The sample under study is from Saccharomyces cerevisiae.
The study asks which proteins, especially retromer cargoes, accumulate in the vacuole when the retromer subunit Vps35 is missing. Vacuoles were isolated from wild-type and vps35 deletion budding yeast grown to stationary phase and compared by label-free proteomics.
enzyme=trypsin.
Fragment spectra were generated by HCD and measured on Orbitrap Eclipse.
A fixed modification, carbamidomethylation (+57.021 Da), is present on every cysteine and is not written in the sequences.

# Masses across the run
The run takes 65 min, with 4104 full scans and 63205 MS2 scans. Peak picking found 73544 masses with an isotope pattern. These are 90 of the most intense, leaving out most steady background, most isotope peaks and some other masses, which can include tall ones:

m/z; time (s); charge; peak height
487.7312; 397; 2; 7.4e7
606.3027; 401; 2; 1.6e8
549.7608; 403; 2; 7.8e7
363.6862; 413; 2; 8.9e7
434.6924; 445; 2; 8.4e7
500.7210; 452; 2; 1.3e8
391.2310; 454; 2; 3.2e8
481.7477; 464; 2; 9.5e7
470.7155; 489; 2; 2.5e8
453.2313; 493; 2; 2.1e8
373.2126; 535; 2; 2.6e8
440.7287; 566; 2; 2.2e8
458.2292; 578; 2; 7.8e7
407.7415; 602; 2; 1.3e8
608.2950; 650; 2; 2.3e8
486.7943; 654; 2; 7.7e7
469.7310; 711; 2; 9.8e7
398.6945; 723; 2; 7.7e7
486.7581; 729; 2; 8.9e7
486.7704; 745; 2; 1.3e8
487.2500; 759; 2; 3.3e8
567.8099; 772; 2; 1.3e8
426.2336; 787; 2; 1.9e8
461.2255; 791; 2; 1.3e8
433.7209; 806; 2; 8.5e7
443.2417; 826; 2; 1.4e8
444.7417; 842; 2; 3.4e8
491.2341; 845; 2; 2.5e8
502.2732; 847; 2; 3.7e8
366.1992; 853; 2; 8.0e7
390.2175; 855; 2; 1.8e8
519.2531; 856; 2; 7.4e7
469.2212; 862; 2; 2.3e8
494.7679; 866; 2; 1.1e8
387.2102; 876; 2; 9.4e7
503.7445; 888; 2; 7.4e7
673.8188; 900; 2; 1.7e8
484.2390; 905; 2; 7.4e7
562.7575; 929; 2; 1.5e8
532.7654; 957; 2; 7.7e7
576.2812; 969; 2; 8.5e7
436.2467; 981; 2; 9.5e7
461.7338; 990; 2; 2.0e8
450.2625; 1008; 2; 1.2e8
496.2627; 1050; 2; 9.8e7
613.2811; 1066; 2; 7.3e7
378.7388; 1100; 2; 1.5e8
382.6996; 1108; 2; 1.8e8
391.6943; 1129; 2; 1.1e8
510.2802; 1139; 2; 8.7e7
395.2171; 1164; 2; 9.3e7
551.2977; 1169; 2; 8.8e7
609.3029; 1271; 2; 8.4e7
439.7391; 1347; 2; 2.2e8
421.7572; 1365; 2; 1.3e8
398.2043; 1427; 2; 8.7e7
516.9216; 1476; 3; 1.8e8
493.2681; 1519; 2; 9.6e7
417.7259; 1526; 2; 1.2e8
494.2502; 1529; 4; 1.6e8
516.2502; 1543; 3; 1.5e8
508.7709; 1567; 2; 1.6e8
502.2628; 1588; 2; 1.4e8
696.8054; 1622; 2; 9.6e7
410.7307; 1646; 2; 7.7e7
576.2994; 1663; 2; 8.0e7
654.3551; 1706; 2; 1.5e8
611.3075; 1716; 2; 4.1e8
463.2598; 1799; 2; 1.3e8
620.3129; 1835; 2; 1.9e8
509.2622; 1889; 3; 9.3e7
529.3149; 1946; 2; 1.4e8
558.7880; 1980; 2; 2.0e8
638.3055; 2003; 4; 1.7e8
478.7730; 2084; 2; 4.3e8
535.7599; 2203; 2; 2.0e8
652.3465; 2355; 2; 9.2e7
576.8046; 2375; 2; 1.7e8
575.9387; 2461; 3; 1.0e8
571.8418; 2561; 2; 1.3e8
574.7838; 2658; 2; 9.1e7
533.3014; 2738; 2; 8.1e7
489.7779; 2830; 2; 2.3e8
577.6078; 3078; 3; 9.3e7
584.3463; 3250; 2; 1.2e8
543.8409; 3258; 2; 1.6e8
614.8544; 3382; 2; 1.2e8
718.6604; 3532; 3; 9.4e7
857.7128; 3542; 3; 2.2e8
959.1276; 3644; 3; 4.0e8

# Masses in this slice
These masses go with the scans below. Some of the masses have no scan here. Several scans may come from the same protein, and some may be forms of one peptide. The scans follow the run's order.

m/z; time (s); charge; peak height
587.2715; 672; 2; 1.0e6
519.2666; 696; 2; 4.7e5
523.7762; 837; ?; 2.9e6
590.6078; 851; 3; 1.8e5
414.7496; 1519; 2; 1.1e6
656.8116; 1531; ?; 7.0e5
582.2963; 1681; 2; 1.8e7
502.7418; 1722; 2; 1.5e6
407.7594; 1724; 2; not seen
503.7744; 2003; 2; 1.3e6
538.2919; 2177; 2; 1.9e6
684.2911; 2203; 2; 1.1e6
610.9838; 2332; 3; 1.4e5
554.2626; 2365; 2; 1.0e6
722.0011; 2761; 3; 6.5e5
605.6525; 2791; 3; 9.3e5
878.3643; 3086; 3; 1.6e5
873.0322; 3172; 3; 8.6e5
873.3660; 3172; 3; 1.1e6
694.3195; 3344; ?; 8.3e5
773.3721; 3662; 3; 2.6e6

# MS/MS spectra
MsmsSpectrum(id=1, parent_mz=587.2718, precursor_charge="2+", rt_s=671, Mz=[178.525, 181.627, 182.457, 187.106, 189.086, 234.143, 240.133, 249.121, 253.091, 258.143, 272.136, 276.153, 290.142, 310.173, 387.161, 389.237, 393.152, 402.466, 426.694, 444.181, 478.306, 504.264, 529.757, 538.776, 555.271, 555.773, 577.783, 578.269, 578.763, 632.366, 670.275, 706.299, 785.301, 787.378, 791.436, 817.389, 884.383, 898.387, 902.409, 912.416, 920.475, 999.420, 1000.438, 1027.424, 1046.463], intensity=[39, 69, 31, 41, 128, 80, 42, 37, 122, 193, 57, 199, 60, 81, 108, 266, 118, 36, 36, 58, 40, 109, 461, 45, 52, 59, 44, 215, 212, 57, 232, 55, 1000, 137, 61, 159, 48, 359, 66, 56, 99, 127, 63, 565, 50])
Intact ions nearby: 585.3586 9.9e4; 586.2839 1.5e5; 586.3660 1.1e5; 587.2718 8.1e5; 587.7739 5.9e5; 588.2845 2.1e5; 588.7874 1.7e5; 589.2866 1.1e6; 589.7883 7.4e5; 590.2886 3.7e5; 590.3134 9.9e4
Marked peaks:
276.15: y(2) +EK
389.24: y(3) +L
504.26: y(4) +D
787.38: y(7) +GPE
902.41: y(8) +D
529.76: y(9)(2+) +R
272.14: b(2) +DR
387.16: b(3) +D
444.18: b(4) +G
670.28: b(6) +PE
785.30: b(7) +D
393.15: b(7)(2+)
898.39: b(8) +L
1027.42: b(9) +E
258.14: y(2)-18
578.27: parent-18(2+)
Top hit: DRDGPEDLEK
Certainty: high
Competing matches: none in contention
Protein: Oligomycin resistance ATP-dependent permease YOR1 (YOR1, P53049)

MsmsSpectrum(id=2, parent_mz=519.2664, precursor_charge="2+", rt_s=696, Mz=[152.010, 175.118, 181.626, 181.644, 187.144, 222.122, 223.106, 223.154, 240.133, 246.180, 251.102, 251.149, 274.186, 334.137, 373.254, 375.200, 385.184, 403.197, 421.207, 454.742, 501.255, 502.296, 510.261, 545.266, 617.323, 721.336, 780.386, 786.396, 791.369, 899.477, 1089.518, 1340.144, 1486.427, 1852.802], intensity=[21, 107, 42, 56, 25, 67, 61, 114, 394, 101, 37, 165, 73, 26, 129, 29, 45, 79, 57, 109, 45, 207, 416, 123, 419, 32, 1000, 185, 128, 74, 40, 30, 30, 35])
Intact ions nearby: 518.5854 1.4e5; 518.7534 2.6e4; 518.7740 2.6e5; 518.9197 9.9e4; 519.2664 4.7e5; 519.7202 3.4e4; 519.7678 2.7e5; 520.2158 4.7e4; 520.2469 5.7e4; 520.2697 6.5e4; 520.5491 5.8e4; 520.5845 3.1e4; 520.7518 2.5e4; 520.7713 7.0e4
Marked peaks:
175.12: y(1) +R
274.19: y(2) +V
373.25: y(3) +V
502.30: y(4) +E
617.32: y(5) +D
780.39: y(6) +Y
454.74: y(7)(2+) +K
421.21: b(3) +EKY
240.13: b(2)-18
403.20: b(3)-18
510.26: parent-18(2+)
Top hit: EKYDEVVR
Certainty: high
Competing matches: none in contention
Protein: Oligomycin resistance ATP-dependent permease YOR1 (YOR1, P53049)

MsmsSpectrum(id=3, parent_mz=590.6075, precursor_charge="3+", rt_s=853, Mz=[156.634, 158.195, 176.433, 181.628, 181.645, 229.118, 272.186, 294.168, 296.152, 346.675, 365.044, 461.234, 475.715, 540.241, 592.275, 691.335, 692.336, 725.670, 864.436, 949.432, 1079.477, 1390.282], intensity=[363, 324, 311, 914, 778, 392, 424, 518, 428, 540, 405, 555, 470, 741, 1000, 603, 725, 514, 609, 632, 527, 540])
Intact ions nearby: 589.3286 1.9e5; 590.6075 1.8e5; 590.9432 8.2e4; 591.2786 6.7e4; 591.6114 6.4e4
Marked peaks:
461.23: y(4)
592.28: y(5) +M
691.34: y(6) +V
949.43: y(8) +EE
294.17: b(2) +RH
296.15: b(5)(2+) +PEA
692.34: b(6) +T
346.68: b(6)(2+)
475.72: b(8)(2+) +EE
1079.48: b(9) +E
540.24: b(9)(2+)
229.12: int. EV
Top hit: RHPEATEEEVMENAK
Certainty: high
Competing matches: none in contention
Protein: Oligomycin resistance ATP-dependent permease YOR1 (YOR1, P53049)

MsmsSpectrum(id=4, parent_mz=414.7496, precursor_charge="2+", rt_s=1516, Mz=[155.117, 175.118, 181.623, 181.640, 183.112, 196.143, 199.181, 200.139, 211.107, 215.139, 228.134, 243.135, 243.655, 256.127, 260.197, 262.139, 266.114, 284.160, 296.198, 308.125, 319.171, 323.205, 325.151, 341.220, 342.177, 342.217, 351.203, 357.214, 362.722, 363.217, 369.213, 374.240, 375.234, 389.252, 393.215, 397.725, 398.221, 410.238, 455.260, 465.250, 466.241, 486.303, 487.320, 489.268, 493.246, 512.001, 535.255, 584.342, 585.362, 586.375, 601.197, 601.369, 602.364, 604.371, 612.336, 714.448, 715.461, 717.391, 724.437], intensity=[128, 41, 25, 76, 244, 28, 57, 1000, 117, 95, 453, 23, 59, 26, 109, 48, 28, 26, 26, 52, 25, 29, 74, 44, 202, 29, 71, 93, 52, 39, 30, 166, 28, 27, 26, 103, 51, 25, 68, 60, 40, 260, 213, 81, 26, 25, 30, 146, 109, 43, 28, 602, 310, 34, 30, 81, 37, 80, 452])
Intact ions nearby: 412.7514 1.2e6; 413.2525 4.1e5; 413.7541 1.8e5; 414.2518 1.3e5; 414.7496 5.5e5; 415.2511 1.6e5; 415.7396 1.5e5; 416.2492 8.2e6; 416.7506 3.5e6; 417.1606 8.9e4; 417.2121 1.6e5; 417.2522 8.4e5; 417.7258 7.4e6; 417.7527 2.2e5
Marked peaks:
260.20: y(2) +IK
374.24: y(3) +N
487.32: y(4) +L
601.37: y(5) +N
714.45: y(6) +L
228.13: b(2) +NL
342.18: b(3) +N
455.26: b(4) +L
357.21: y(3)-17
584.34: y(5)-17
211.11: b(2)-17
325.15: b(3)-17
200.14: a(2)
341.22: int. LNL
Top hit: NLNLNIK
Certainty: high
Competing matches: none in contention
Protein: Oligomycin resistance ATP-dependent permease YOR1 (YOR1, P53049)

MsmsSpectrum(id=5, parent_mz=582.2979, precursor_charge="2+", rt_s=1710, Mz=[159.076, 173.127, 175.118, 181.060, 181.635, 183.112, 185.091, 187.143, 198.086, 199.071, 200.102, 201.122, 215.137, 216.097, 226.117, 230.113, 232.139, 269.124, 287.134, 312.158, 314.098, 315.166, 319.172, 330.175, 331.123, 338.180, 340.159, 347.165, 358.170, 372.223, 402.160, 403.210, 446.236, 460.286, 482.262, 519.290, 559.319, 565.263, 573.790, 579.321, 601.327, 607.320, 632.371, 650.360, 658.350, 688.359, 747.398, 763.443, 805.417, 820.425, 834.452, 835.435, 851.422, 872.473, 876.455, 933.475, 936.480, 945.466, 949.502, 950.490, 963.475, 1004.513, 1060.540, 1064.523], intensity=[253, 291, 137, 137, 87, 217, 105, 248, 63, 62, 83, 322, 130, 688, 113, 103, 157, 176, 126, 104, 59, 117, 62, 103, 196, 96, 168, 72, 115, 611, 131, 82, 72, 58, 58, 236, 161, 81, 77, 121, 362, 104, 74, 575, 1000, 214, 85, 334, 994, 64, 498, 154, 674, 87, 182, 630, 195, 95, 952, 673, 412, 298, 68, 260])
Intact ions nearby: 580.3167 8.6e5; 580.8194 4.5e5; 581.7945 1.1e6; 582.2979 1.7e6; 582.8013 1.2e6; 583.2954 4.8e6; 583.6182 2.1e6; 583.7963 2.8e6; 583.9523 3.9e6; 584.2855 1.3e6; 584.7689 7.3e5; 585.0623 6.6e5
Marked peaks:
372.22: y(3) +PQK
519.29: y(4) +F
632.37: y(5) +I
747.40: y(6) +D
963.48: y(8) +ES
1064.52: y(9) +T
201.12: b(2) +VT
945.47: y(8)-18
183.11: b(2)-18
173.13: a(2)
573.79: parent-17(2+)
Top hit: VTESDIFPQK
Certainty: high
Competing matches: none in contention
Protein: Oligomycin resistance ATP-dependent permease YOR1 (YOR1, P53049)
Another precursor seems to contribute: SQVYEIVDGR/2 at m/z 583.30, with y(1) 175.12, b(2) 216.10, y(2) 232.14, b(3) 315.17, y(3) 347.17, y(4) 446.24, y(5) 559.32, y(6) 688.36, y(7) 851.42, y(8) 950.49

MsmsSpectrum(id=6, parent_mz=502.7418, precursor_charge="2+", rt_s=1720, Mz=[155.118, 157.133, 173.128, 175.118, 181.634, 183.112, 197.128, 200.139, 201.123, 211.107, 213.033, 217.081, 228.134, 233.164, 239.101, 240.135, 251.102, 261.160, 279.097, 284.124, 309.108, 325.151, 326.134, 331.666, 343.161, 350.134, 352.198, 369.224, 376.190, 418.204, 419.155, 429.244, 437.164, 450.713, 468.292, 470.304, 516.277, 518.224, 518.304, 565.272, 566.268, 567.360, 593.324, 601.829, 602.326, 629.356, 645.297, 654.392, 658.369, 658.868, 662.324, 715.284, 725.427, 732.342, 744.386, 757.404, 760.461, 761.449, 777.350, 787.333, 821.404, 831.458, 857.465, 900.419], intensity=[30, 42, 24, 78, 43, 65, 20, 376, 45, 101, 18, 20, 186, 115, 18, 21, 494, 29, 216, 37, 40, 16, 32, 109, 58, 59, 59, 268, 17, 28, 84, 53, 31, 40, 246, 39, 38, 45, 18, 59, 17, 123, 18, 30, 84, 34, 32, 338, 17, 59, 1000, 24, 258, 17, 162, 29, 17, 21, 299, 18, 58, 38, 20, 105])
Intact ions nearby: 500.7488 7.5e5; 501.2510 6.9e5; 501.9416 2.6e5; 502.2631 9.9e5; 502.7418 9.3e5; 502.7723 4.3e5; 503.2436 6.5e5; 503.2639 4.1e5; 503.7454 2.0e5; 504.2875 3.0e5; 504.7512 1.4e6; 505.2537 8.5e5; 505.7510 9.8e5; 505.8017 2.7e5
Marked peaks:
175.12: y(1) +R
418.20: y(3) +NE
565.27: y(4) +F
662.32: y(5) +P
331.67: y(5)(2+)
777.35: y(6) +D
228.13: b(2) +NL
343.16: b(3) +D
645.30: y(5)-17
211.11: b(2)-17
325.15: b(3)-18
326.13: b(3)-17
200.14: a(2)
Top hit: NLDPFNER
Certainty: high
Competing matches: none in contention
Protein: Oligomycin resistance ATP-dependent permease YOR1 (YOR1, P53049)
Another precursor seems to contribute: DYASVVPPR/2 at m/z 502.26, with b(2) 279.10, b(3) 350.13, y(3) 369.22, b(4) 437.16, y(4) 468.29, y(5) 567.36, y(6) 654.39, y(7) 725.43

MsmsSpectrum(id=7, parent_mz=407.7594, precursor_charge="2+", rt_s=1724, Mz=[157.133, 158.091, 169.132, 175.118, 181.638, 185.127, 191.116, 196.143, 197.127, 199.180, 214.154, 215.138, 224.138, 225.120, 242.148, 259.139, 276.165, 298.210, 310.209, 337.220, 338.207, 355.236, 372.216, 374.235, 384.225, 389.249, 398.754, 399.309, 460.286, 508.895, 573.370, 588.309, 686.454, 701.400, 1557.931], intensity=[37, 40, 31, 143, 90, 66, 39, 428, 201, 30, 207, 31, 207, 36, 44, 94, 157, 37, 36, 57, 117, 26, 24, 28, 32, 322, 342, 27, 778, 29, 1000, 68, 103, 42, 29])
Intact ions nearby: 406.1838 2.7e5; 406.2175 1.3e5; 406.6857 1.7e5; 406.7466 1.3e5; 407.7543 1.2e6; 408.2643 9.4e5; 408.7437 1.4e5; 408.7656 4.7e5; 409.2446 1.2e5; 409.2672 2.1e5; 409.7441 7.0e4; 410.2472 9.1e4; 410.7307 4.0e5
Marked peaks:
175.12: y(1) +R
276.17: y(2) +T
389.25: y(3) +L
460.29: y(4) +A
573.37: y(5) +L
686.45: y(6) +L
242.15: b(2) +QL
355.24: b(3) +L
158.09: y(1)-17
259.14: y(2)-17
224.14: b(2)-18
225.12: b(2)-17
337.22: b(3)-18
338.21: b(3)-17
214.15: a(2)
398.75: parent-18(2+)
157.13: int. LA-28
185.13: int. LA
197.13: int. LT-18
215.14: int. LT
298.21: int. LLA
Top hit: QLLALTR
Certainty: high
Competing matches: none in contention
Protein: Oligomycin resistance ATP-dependent permease YOR1 (YOR1, P53049)

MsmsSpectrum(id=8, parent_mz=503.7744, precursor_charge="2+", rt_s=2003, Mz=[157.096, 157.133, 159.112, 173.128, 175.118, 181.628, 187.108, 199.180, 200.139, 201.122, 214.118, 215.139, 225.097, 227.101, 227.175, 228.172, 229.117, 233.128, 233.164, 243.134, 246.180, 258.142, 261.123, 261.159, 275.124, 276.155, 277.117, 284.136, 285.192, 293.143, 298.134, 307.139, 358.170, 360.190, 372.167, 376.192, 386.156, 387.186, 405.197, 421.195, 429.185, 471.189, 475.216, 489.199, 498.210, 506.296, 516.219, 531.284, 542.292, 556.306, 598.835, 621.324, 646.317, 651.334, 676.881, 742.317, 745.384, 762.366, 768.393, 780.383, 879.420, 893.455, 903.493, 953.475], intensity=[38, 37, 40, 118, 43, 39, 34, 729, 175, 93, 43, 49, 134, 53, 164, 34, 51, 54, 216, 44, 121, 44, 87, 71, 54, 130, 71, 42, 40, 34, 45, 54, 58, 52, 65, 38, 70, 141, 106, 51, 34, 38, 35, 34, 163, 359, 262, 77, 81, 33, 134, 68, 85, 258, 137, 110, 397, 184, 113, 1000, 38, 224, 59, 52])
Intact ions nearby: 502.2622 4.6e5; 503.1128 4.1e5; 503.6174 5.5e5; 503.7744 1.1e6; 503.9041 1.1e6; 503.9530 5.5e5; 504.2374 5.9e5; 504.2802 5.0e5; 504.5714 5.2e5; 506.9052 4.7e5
Marked peaks:
276.16: y(2) +EK
405.20: y(3) +E
651.33: y(5) +FV
780.38: y(6) +E
893.46: y(7) +I
227.18: b(2) +LI
258.14: y(2)-18
387.19: y(3)-18
762.37: y(6)-18
199.18: a(2)
Top hit: LIEFVEEK
Certainty: high
Competing matches: none in contention
Protein: Oligomycin resistance ATP-dependent permease YOR1 (YOR1, P53049)

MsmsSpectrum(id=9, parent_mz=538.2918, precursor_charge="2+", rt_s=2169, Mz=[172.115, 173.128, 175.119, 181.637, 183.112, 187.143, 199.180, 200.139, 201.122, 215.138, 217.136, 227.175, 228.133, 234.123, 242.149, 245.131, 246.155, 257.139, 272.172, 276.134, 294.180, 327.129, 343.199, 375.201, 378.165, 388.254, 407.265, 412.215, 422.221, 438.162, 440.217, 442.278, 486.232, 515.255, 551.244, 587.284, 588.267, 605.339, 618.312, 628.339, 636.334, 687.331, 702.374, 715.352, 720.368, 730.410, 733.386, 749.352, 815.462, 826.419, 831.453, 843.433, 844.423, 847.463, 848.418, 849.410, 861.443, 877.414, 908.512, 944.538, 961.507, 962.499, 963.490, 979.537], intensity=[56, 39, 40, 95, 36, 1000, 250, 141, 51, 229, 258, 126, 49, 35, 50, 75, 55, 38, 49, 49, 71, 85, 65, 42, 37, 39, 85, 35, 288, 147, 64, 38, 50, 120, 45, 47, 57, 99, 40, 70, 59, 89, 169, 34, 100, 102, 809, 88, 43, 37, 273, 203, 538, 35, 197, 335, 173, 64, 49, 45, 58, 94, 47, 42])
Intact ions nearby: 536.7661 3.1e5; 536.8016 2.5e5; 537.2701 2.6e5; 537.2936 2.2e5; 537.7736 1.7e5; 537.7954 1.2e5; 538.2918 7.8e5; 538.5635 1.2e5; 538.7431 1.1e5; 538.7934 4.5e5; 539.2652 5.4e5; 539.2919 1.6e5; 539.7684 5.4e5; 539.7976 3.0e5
Marked peaks:
294.18: y(2) +FK
407.27: y(3) +L
636.33: y(5) +ND
733.39: y(6) +P
861.44: y(7) +Q
215.14: b(2) +TI
343.20: b(3) +Q
843.43: y(7)-18
844.42: y(7)-17
422.22: y(7)-18(2+)
187.14: a(2)
242.15: int. IQ
327.13: int. PND
440.22: int. PNDL
587.28: int. PNDLF
Top hit: TIQPNDLFK
Certainty: medium
Competing matches: none in contention
Protein: Oligomycin resistance ATP-dependent permease YOR1 (YOR1, P53049), if the peptide is right

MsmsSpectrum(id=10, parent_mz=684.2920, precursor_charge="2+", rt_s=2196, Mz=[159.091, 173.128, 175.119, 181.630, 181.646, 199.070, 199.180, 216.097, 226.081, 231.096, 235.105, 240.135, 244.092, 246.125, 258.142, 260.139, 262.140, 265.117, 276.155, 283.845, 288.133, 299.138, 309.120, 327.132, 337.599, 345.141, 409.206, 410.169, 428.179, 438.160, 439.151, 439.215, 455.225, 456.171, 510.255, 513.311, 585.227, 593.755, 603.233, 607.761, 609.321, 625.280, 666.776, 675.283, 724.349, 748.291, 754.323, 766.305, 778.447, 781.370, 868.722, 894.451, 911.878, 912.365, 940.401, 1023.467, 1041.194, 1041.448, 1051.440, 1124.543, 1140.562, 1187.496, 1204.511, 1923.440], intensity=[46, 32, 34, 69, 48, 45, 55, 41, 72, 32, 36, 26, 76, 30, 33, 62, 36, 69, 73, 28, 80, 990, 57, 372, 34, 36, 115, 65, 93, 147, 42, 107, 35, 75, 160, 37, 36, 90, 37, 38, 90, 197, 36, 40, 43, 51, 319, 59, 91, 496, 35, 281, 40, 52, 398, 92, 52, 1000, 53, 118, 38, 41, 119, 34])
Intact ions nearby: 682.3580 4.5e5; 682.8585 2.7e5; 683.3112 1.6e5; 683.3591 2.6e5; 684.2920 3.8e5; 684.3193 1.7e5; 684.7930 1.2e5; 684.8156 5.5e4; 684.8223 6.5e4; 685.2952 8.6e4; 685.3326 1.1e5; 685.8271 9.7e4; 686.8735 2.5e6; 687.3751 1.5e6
Marked peaks:
276.16: y(2) +EK
439.22: y(3) +Y
510.26: y(4) +A
625.28: y(5) +D
754.32: y(6) +E
940.40: y(7) +W
1041.45: y(8) +T
1204.51: y(9) +Y
327.13: b(2) +YY
428.18: b(3) +T
258.14: y(2)-18
1187.50: y(9)-17
593.76: y(9)-18(2+)
309.12: b(2)-18
410.17: b(3)-18
299.14: a(2)
675.28: parent-18(2+)
235.11: int. AY
260.14: int. TW-28
265.12: int. YT
288.13: int. TW
159.09: W immonium
Top hit: YYTWEDAYEK
Certainty: high
Competing matches: none in contention
Protein: Oligomycin resistance ATP-dependent permease YOR1 (YOR1, P53049)

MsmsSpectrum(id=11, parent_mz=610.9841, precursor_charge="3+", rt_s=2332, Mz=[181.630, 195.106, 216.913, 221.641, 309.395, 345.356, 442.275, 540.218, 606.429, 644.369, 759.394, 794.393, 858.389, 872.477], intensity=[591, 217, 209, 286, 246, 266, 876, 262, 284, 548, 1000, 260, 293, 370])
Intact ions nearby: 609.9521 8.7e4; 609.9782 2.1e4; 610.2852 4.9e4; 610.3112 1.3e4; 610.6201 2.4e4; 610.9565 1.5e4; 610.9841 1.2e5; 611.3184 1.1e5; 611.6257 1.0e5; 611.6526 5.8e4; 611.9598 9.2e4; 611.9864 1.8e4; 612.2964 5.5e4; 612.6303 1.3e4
Marked peaks:
442.28: y(4)
221.64: y(4)(2+)
644.37: y(6) +TT
759.39: y(7) +D
872.48: y(8) +I
Top hit: ILHTPM(ox)SYIDTTPLGR
Certainty: fairly high
Competing matches: none in contention
Protein: Oligomycin resistance ATP-dependent permease YOR1 (YOR1, P53049)

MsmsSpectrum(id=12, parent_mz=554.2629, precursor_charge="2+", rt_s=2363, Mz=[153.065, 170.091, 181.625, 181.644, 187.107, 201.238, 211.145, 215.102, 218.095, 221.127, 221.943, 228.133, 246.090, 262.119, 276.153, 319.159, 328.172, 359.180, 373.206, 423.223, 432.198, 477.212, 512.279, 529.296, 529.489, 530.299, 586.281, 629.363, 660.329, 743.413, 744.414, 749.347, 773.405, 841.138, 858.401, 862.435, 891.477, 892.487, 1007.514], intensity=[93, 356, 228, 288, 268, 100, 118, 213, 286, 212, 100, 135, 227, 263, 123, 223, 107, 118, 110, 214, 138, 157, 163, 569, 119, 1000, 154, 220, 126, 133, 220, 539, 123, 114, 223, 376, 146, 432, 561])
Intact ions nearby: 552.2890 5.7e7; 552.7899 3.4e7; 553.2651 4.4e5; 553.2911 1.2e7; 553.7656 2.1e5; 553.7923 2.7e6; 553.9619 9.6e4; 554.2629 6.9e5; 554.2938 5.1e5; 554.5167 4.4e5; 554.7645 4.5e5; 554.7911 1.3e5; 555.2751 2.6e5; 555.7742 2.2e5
Marked peaks:
276.15: y(2) +EK
423.22: y(3) +F
586.28: y(4) +Y
749.35: y(5) +Y
862.44: y(6) +I
246.09: b(2) +NM
359.18: b(3) +I
218.10: a(2)
Top hit: NMIYYFEK
Certainty: high
Competing matches: none in contention
Protein: Oligomycin resistance ATP-dependent permease YOR1 (YOR1, P53049)

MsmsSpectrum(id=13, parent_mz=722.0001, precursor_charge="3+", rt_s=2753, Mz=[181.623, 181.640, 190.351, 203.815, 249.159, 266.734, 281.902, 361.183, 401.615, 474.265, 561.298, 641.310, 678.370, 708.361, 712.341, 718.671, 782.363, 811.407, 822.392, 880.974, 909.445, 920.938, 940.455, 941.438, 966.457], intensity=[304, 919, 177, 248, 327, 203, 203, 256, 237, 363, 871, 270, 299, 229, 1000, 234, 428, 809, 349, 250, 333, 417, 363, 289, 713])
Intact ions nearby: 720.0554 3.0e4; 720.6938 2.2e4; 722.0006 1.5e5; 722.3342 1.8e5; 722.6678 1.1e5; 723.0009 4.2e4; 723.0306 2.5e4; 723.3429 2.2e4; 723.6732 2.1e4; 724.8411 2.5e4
Marked peaks:
361.18: y(3) +GER
474.27: y(4) +L
561.30: y(5) +S
708.36: y(6) +F
909.45: y(8) +SN
966.46: y(9) +G
641.31: b(5)
712.34: b(6) +A
811.41: b(7) +V
940.46: b(8) +E
Top hit: FHLDQAVEEEGSNFSLGER
Certainty: high
Competing matches: none in contention
Protein: Oligomycin resistance ATP-dependent permease YOR1 (YOR1, P53049)

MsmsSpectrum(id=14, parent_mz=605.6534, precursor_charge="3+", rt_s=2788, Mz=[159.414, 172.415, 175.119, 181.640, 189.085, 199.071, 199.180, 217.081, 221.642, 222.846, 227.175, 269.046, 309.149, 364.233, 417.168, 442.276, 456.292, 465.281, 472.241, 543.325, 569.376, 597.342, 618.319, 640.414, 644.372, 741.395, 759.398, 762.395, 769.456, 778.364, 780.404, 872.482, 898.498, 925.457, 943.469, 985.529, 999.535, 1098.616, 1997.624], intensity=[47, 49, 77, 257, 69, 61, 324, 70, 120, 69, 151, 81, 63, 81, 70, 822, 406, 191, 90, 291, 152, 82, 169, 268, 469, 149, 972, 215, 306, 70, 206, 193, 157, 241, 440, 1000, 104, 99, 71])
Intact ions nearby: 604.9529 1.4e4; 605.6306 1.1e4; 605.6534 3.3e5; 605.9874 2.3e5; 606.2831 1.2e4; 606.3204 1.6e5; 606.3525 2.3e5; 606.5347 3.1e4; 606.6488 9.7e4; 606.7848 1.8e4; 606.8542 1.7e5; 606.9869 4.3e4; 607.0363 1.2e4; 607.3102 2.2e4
Relative to scan 11, the neutral mass is about 15.99 Da lighter. Recurring here: that scan's y(4), y(4)(2+), y(6), y(7) and y(8).
Marked peaks:
175.12: y(1) +R
442.28: y(4) +PLG
221.64: y(4)(2+)
543.33: y(5) +T
644.37: y(6) +T
759.40: y(7) +D
872.48: y(8) +I
227.18: b(2) +IL
364.23: b(3) +H
465.28: b(4) +T
780.40: b(7) +PMS
943.47: b(8) +Y
472.24: b(8)(2+)
741.40: y(7)-18
762.40: b(7)-18
925.46: b(8)-18
199.18: a(2)
189.09: int. DT-28
199.07: int. DT-18
217.08: int. DT
Top hit: ILHTPMSYIDTTPLGR
Certainty: high
Competing matches: none in contention
Protein: Oligomycin resistance ATP-dependent permease YOR1 (YOR1, P53049)

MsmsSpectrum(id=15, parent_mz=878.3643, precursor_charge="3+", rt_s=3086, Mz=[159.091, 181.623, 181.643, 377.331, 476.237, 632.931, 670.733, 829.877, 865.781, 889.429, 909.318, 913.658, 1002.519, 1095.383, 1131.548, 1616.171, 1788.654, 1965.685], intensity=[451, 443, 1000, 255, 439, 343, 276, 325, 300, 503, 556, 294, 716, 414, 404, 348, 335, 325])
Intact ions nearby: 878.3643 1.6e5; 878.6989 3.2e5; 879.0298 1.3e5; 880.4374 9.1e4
Marked peaks:
476.24: y(4)
889.43: y(8)
1002.52: y(9) +L
1131.55: y(10) +E
909.32: b(7)
1095.38: b(8) +W
159.09: W immonium
Top hit: M(ox)THCSFEWEDYELNDAIEEAK
Certainty: fairly high
Competing matches: none in contention
Protein: Oligomycin resistance ATP-dependent permease YOR1 (YOR1, P53049)

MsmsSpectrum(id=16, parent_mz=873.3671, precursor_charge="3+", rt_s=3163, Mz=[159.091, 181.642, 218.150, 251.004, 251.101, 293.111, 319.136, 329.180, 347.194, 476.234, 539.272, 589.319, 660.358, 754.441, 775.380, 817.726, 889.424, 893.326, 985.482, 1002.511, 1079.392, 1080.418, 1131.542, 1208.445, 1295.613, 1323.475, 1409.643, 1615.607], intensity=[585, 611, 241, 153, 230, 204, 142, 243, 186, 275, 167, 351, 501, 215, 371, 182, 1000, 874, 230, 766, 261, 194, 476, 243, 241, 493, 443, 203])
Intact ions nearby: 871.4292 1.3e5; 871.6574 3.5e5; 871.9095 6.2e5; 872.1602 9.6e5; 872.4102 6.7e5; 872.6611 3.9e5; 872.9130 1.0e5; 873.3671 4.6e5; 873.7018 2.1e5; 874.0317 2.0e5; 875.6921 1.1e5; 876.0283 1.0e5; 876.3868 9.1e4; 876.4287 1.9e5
Marked peaks:
218.15: y(2) +AK
347.19: y(3) +E
476.23: y(4) +E
589.32: y(5) +I
660.36: y(6) +A
775.38: y(7) +D
889.42: y(8) +N
1002.51: y(9) +L
1131.54: y(10) +E
1409.64: y(12) +DY
893.33: b(7)
1079.39: b(8) +W
1208.45: b(9) +E
1323.48: b(10) +D
329.18: y(3)-18
985.48: y(9)-17
293.11: int. YE
159.09: W immonium
Top hit: MTHCSFEWEDYELNDAIEEAK via the M+1 peak
Certainty: high
Competing matches: none in contention
Protein: Oligomycin resistance ATP-dependent permease YOR1 (YOR1, P53049)

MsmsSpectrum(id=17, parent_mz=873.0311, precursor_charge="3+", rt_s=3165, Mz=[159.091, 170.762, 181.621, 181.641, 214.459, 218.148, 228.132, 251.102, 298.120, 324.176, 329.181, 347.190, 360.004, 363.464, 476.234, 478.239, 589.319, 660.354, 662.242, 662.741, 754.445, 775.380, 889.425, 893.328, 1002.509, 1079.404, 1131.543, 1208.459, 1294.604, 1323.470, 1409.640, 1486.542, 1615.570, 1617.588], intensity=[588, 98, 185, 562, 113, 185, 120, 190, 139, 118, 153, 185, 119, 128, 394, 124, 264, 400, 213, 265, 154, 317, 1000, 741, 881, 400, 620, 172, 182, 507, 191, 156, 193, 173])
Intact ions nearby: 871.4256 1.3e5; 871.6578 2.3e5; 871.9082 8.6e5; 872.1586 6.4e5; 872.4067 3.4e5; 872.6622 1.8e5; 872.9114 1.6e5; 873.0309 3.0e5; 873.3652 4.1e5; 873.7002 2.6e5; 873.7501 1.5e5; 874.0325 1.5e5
Compared with scan 15, the neutral mass is about 16.00 Da lighter. Recurring here: scan 15's y(4), y(8), y(9) and y(10). Shifted by that mass: scan 15's b(7) to 893.33, b(8) to 1079.40.
Marked peaks:
218.15: y(2) +AK
347.19: y(3) +E
476.23: y(4) +E
589.32: y(5) +I
660.35: y(6) +A
775.38: y(7) +D
889.43: y(8) +N
1002.51: y(9) +L
1131.54: y(10) +E
1294.60: y(11) +Y
1409.64: y(12) +D
893.33: b(7)
1079.40: b(8) +W
1208.46: b(9) +E
1323.47: b(10) +D
662.24: b(10)(2+)
1486.54: b(11) +Y
1615.57: b(12) +E
329.18: y(3)-18
228.13: int. LN
159.09: W immonium
662.74: b(10)(2+) 13C
Top hit: MTHCSFEWEDYELNDAIEEAK
Certainty: high
Competing matches: none in contention
Protein: Oligomycin resistance ATP-dependent permease YOR1 (YOR1, P53049)

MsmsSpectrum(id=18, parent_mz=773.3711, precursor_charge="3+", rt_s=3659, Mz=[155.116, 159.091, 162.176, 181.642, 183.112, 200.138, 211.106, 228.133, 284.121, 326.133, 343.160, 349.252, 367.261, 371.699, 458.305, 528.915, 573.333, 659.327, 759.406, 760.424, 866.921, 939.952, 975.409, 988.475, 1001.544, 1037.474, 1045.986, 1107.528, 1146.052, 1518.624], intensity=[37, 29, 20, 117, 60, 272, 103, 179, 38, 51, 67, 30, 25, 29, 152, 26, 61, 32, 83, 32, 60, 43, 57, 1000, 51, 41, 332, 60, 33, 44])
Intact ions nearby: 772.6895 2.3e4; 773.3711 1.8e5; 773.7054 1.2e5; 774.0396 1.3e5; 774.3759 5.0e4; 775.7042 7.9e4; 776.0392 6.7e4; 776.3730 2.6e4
Compared with scan 6, the neutral mass is about 1313.62 Da heavier. Recurring here: scan 6's b(2) and b(3). Shifted by that mass, divided by the ion's charge: scan 6's y(5)(2+) to 988.48 (y(16)(2+) here).
Marked peaks:
458.31: y(4)
573.33: y(5) +D
759.41: y(6) +W
1001.54: y(8) +EL
939.95: y(15)(2+)
988.48: y(16)(2+) +P
1045.99: y(17)(2+) +D
228.13: b(2) +NL
343.16: b(3) +D
371.70: y(6)-17(2+)
1037.47: y(17)-17(2+)
211.11: b(2)-17
326.13: b(3)-17
200.14: a(2)
159.09: W immonium
Top hit: NLDPFNERTDDELWDALVR
Certainty: fairly high
Competing matches: none in contention
Protein: Oligomycin resistance ATP-dependent permease YOR1 (YOR1, P53049)

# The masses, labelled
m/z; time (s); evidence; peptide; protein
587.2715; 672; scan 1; DRDGPEDLEK; YOR1
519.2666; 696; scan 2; EKYDEVVR; YOR1
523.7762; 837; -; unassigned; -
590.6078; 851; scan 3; RHPEATEEEVMENAK; YOR1
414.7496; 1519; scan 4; NLNLNIK; YOR1
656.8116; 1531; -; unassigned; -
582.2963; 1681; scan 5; VTESDIFPQK; YOR1
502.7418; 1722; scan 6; NLDPFNER; YOR1
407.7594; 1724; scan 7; QLLALTR; YOR1
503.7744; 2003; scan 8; LIEFVEEK; YOR1
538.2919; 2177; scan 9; TIQPNDLFK (uncertain); YOR1, if the peptide is right
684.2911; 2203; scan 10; YYTWEDAYEK; YOR1
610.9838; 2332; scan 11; ILHTPM(ox)SYIDTTPLGR; YOR1
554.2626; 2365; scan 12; NMIYYFEK; YOR1
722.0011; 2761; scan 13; FHLDQAVEEEGSNFSLGER; YOR1
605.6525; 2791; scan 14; ILHTPMSYIDTTPLGR; YOR1
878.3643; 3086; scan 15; M(ox)THCSFEWEDYELNDAIEEAK; YOR1
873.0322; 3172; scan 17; MTHCSFEWEDYELNDAIEEAK; YOR1
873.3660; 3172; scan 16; MTHCSFEWEDYELNDAIEEAK via the M+1 peak; YOR1
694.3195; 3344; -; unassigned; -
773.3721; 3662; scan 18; NLDPFNERTDDELWDALVR; YOR1

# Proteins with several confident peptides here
- Scans 1, 2, 3, 4, 5, 6, 7, 8, 10, 11, 12, 13, 14, 15, 16, 17 and 18: 14 peptides of Oligomycin resistance ATP-dependent permease YOR1 (YOR1, P53049). These scans cover residues 75-84, 160-167, 175-189, 231-238, 403-412, 532-552, 589-598, 677-684, 975-990, 1232-1238, 1307-1325 and 1354-1379 of its 1477 residues. Scan 9 may belong here too.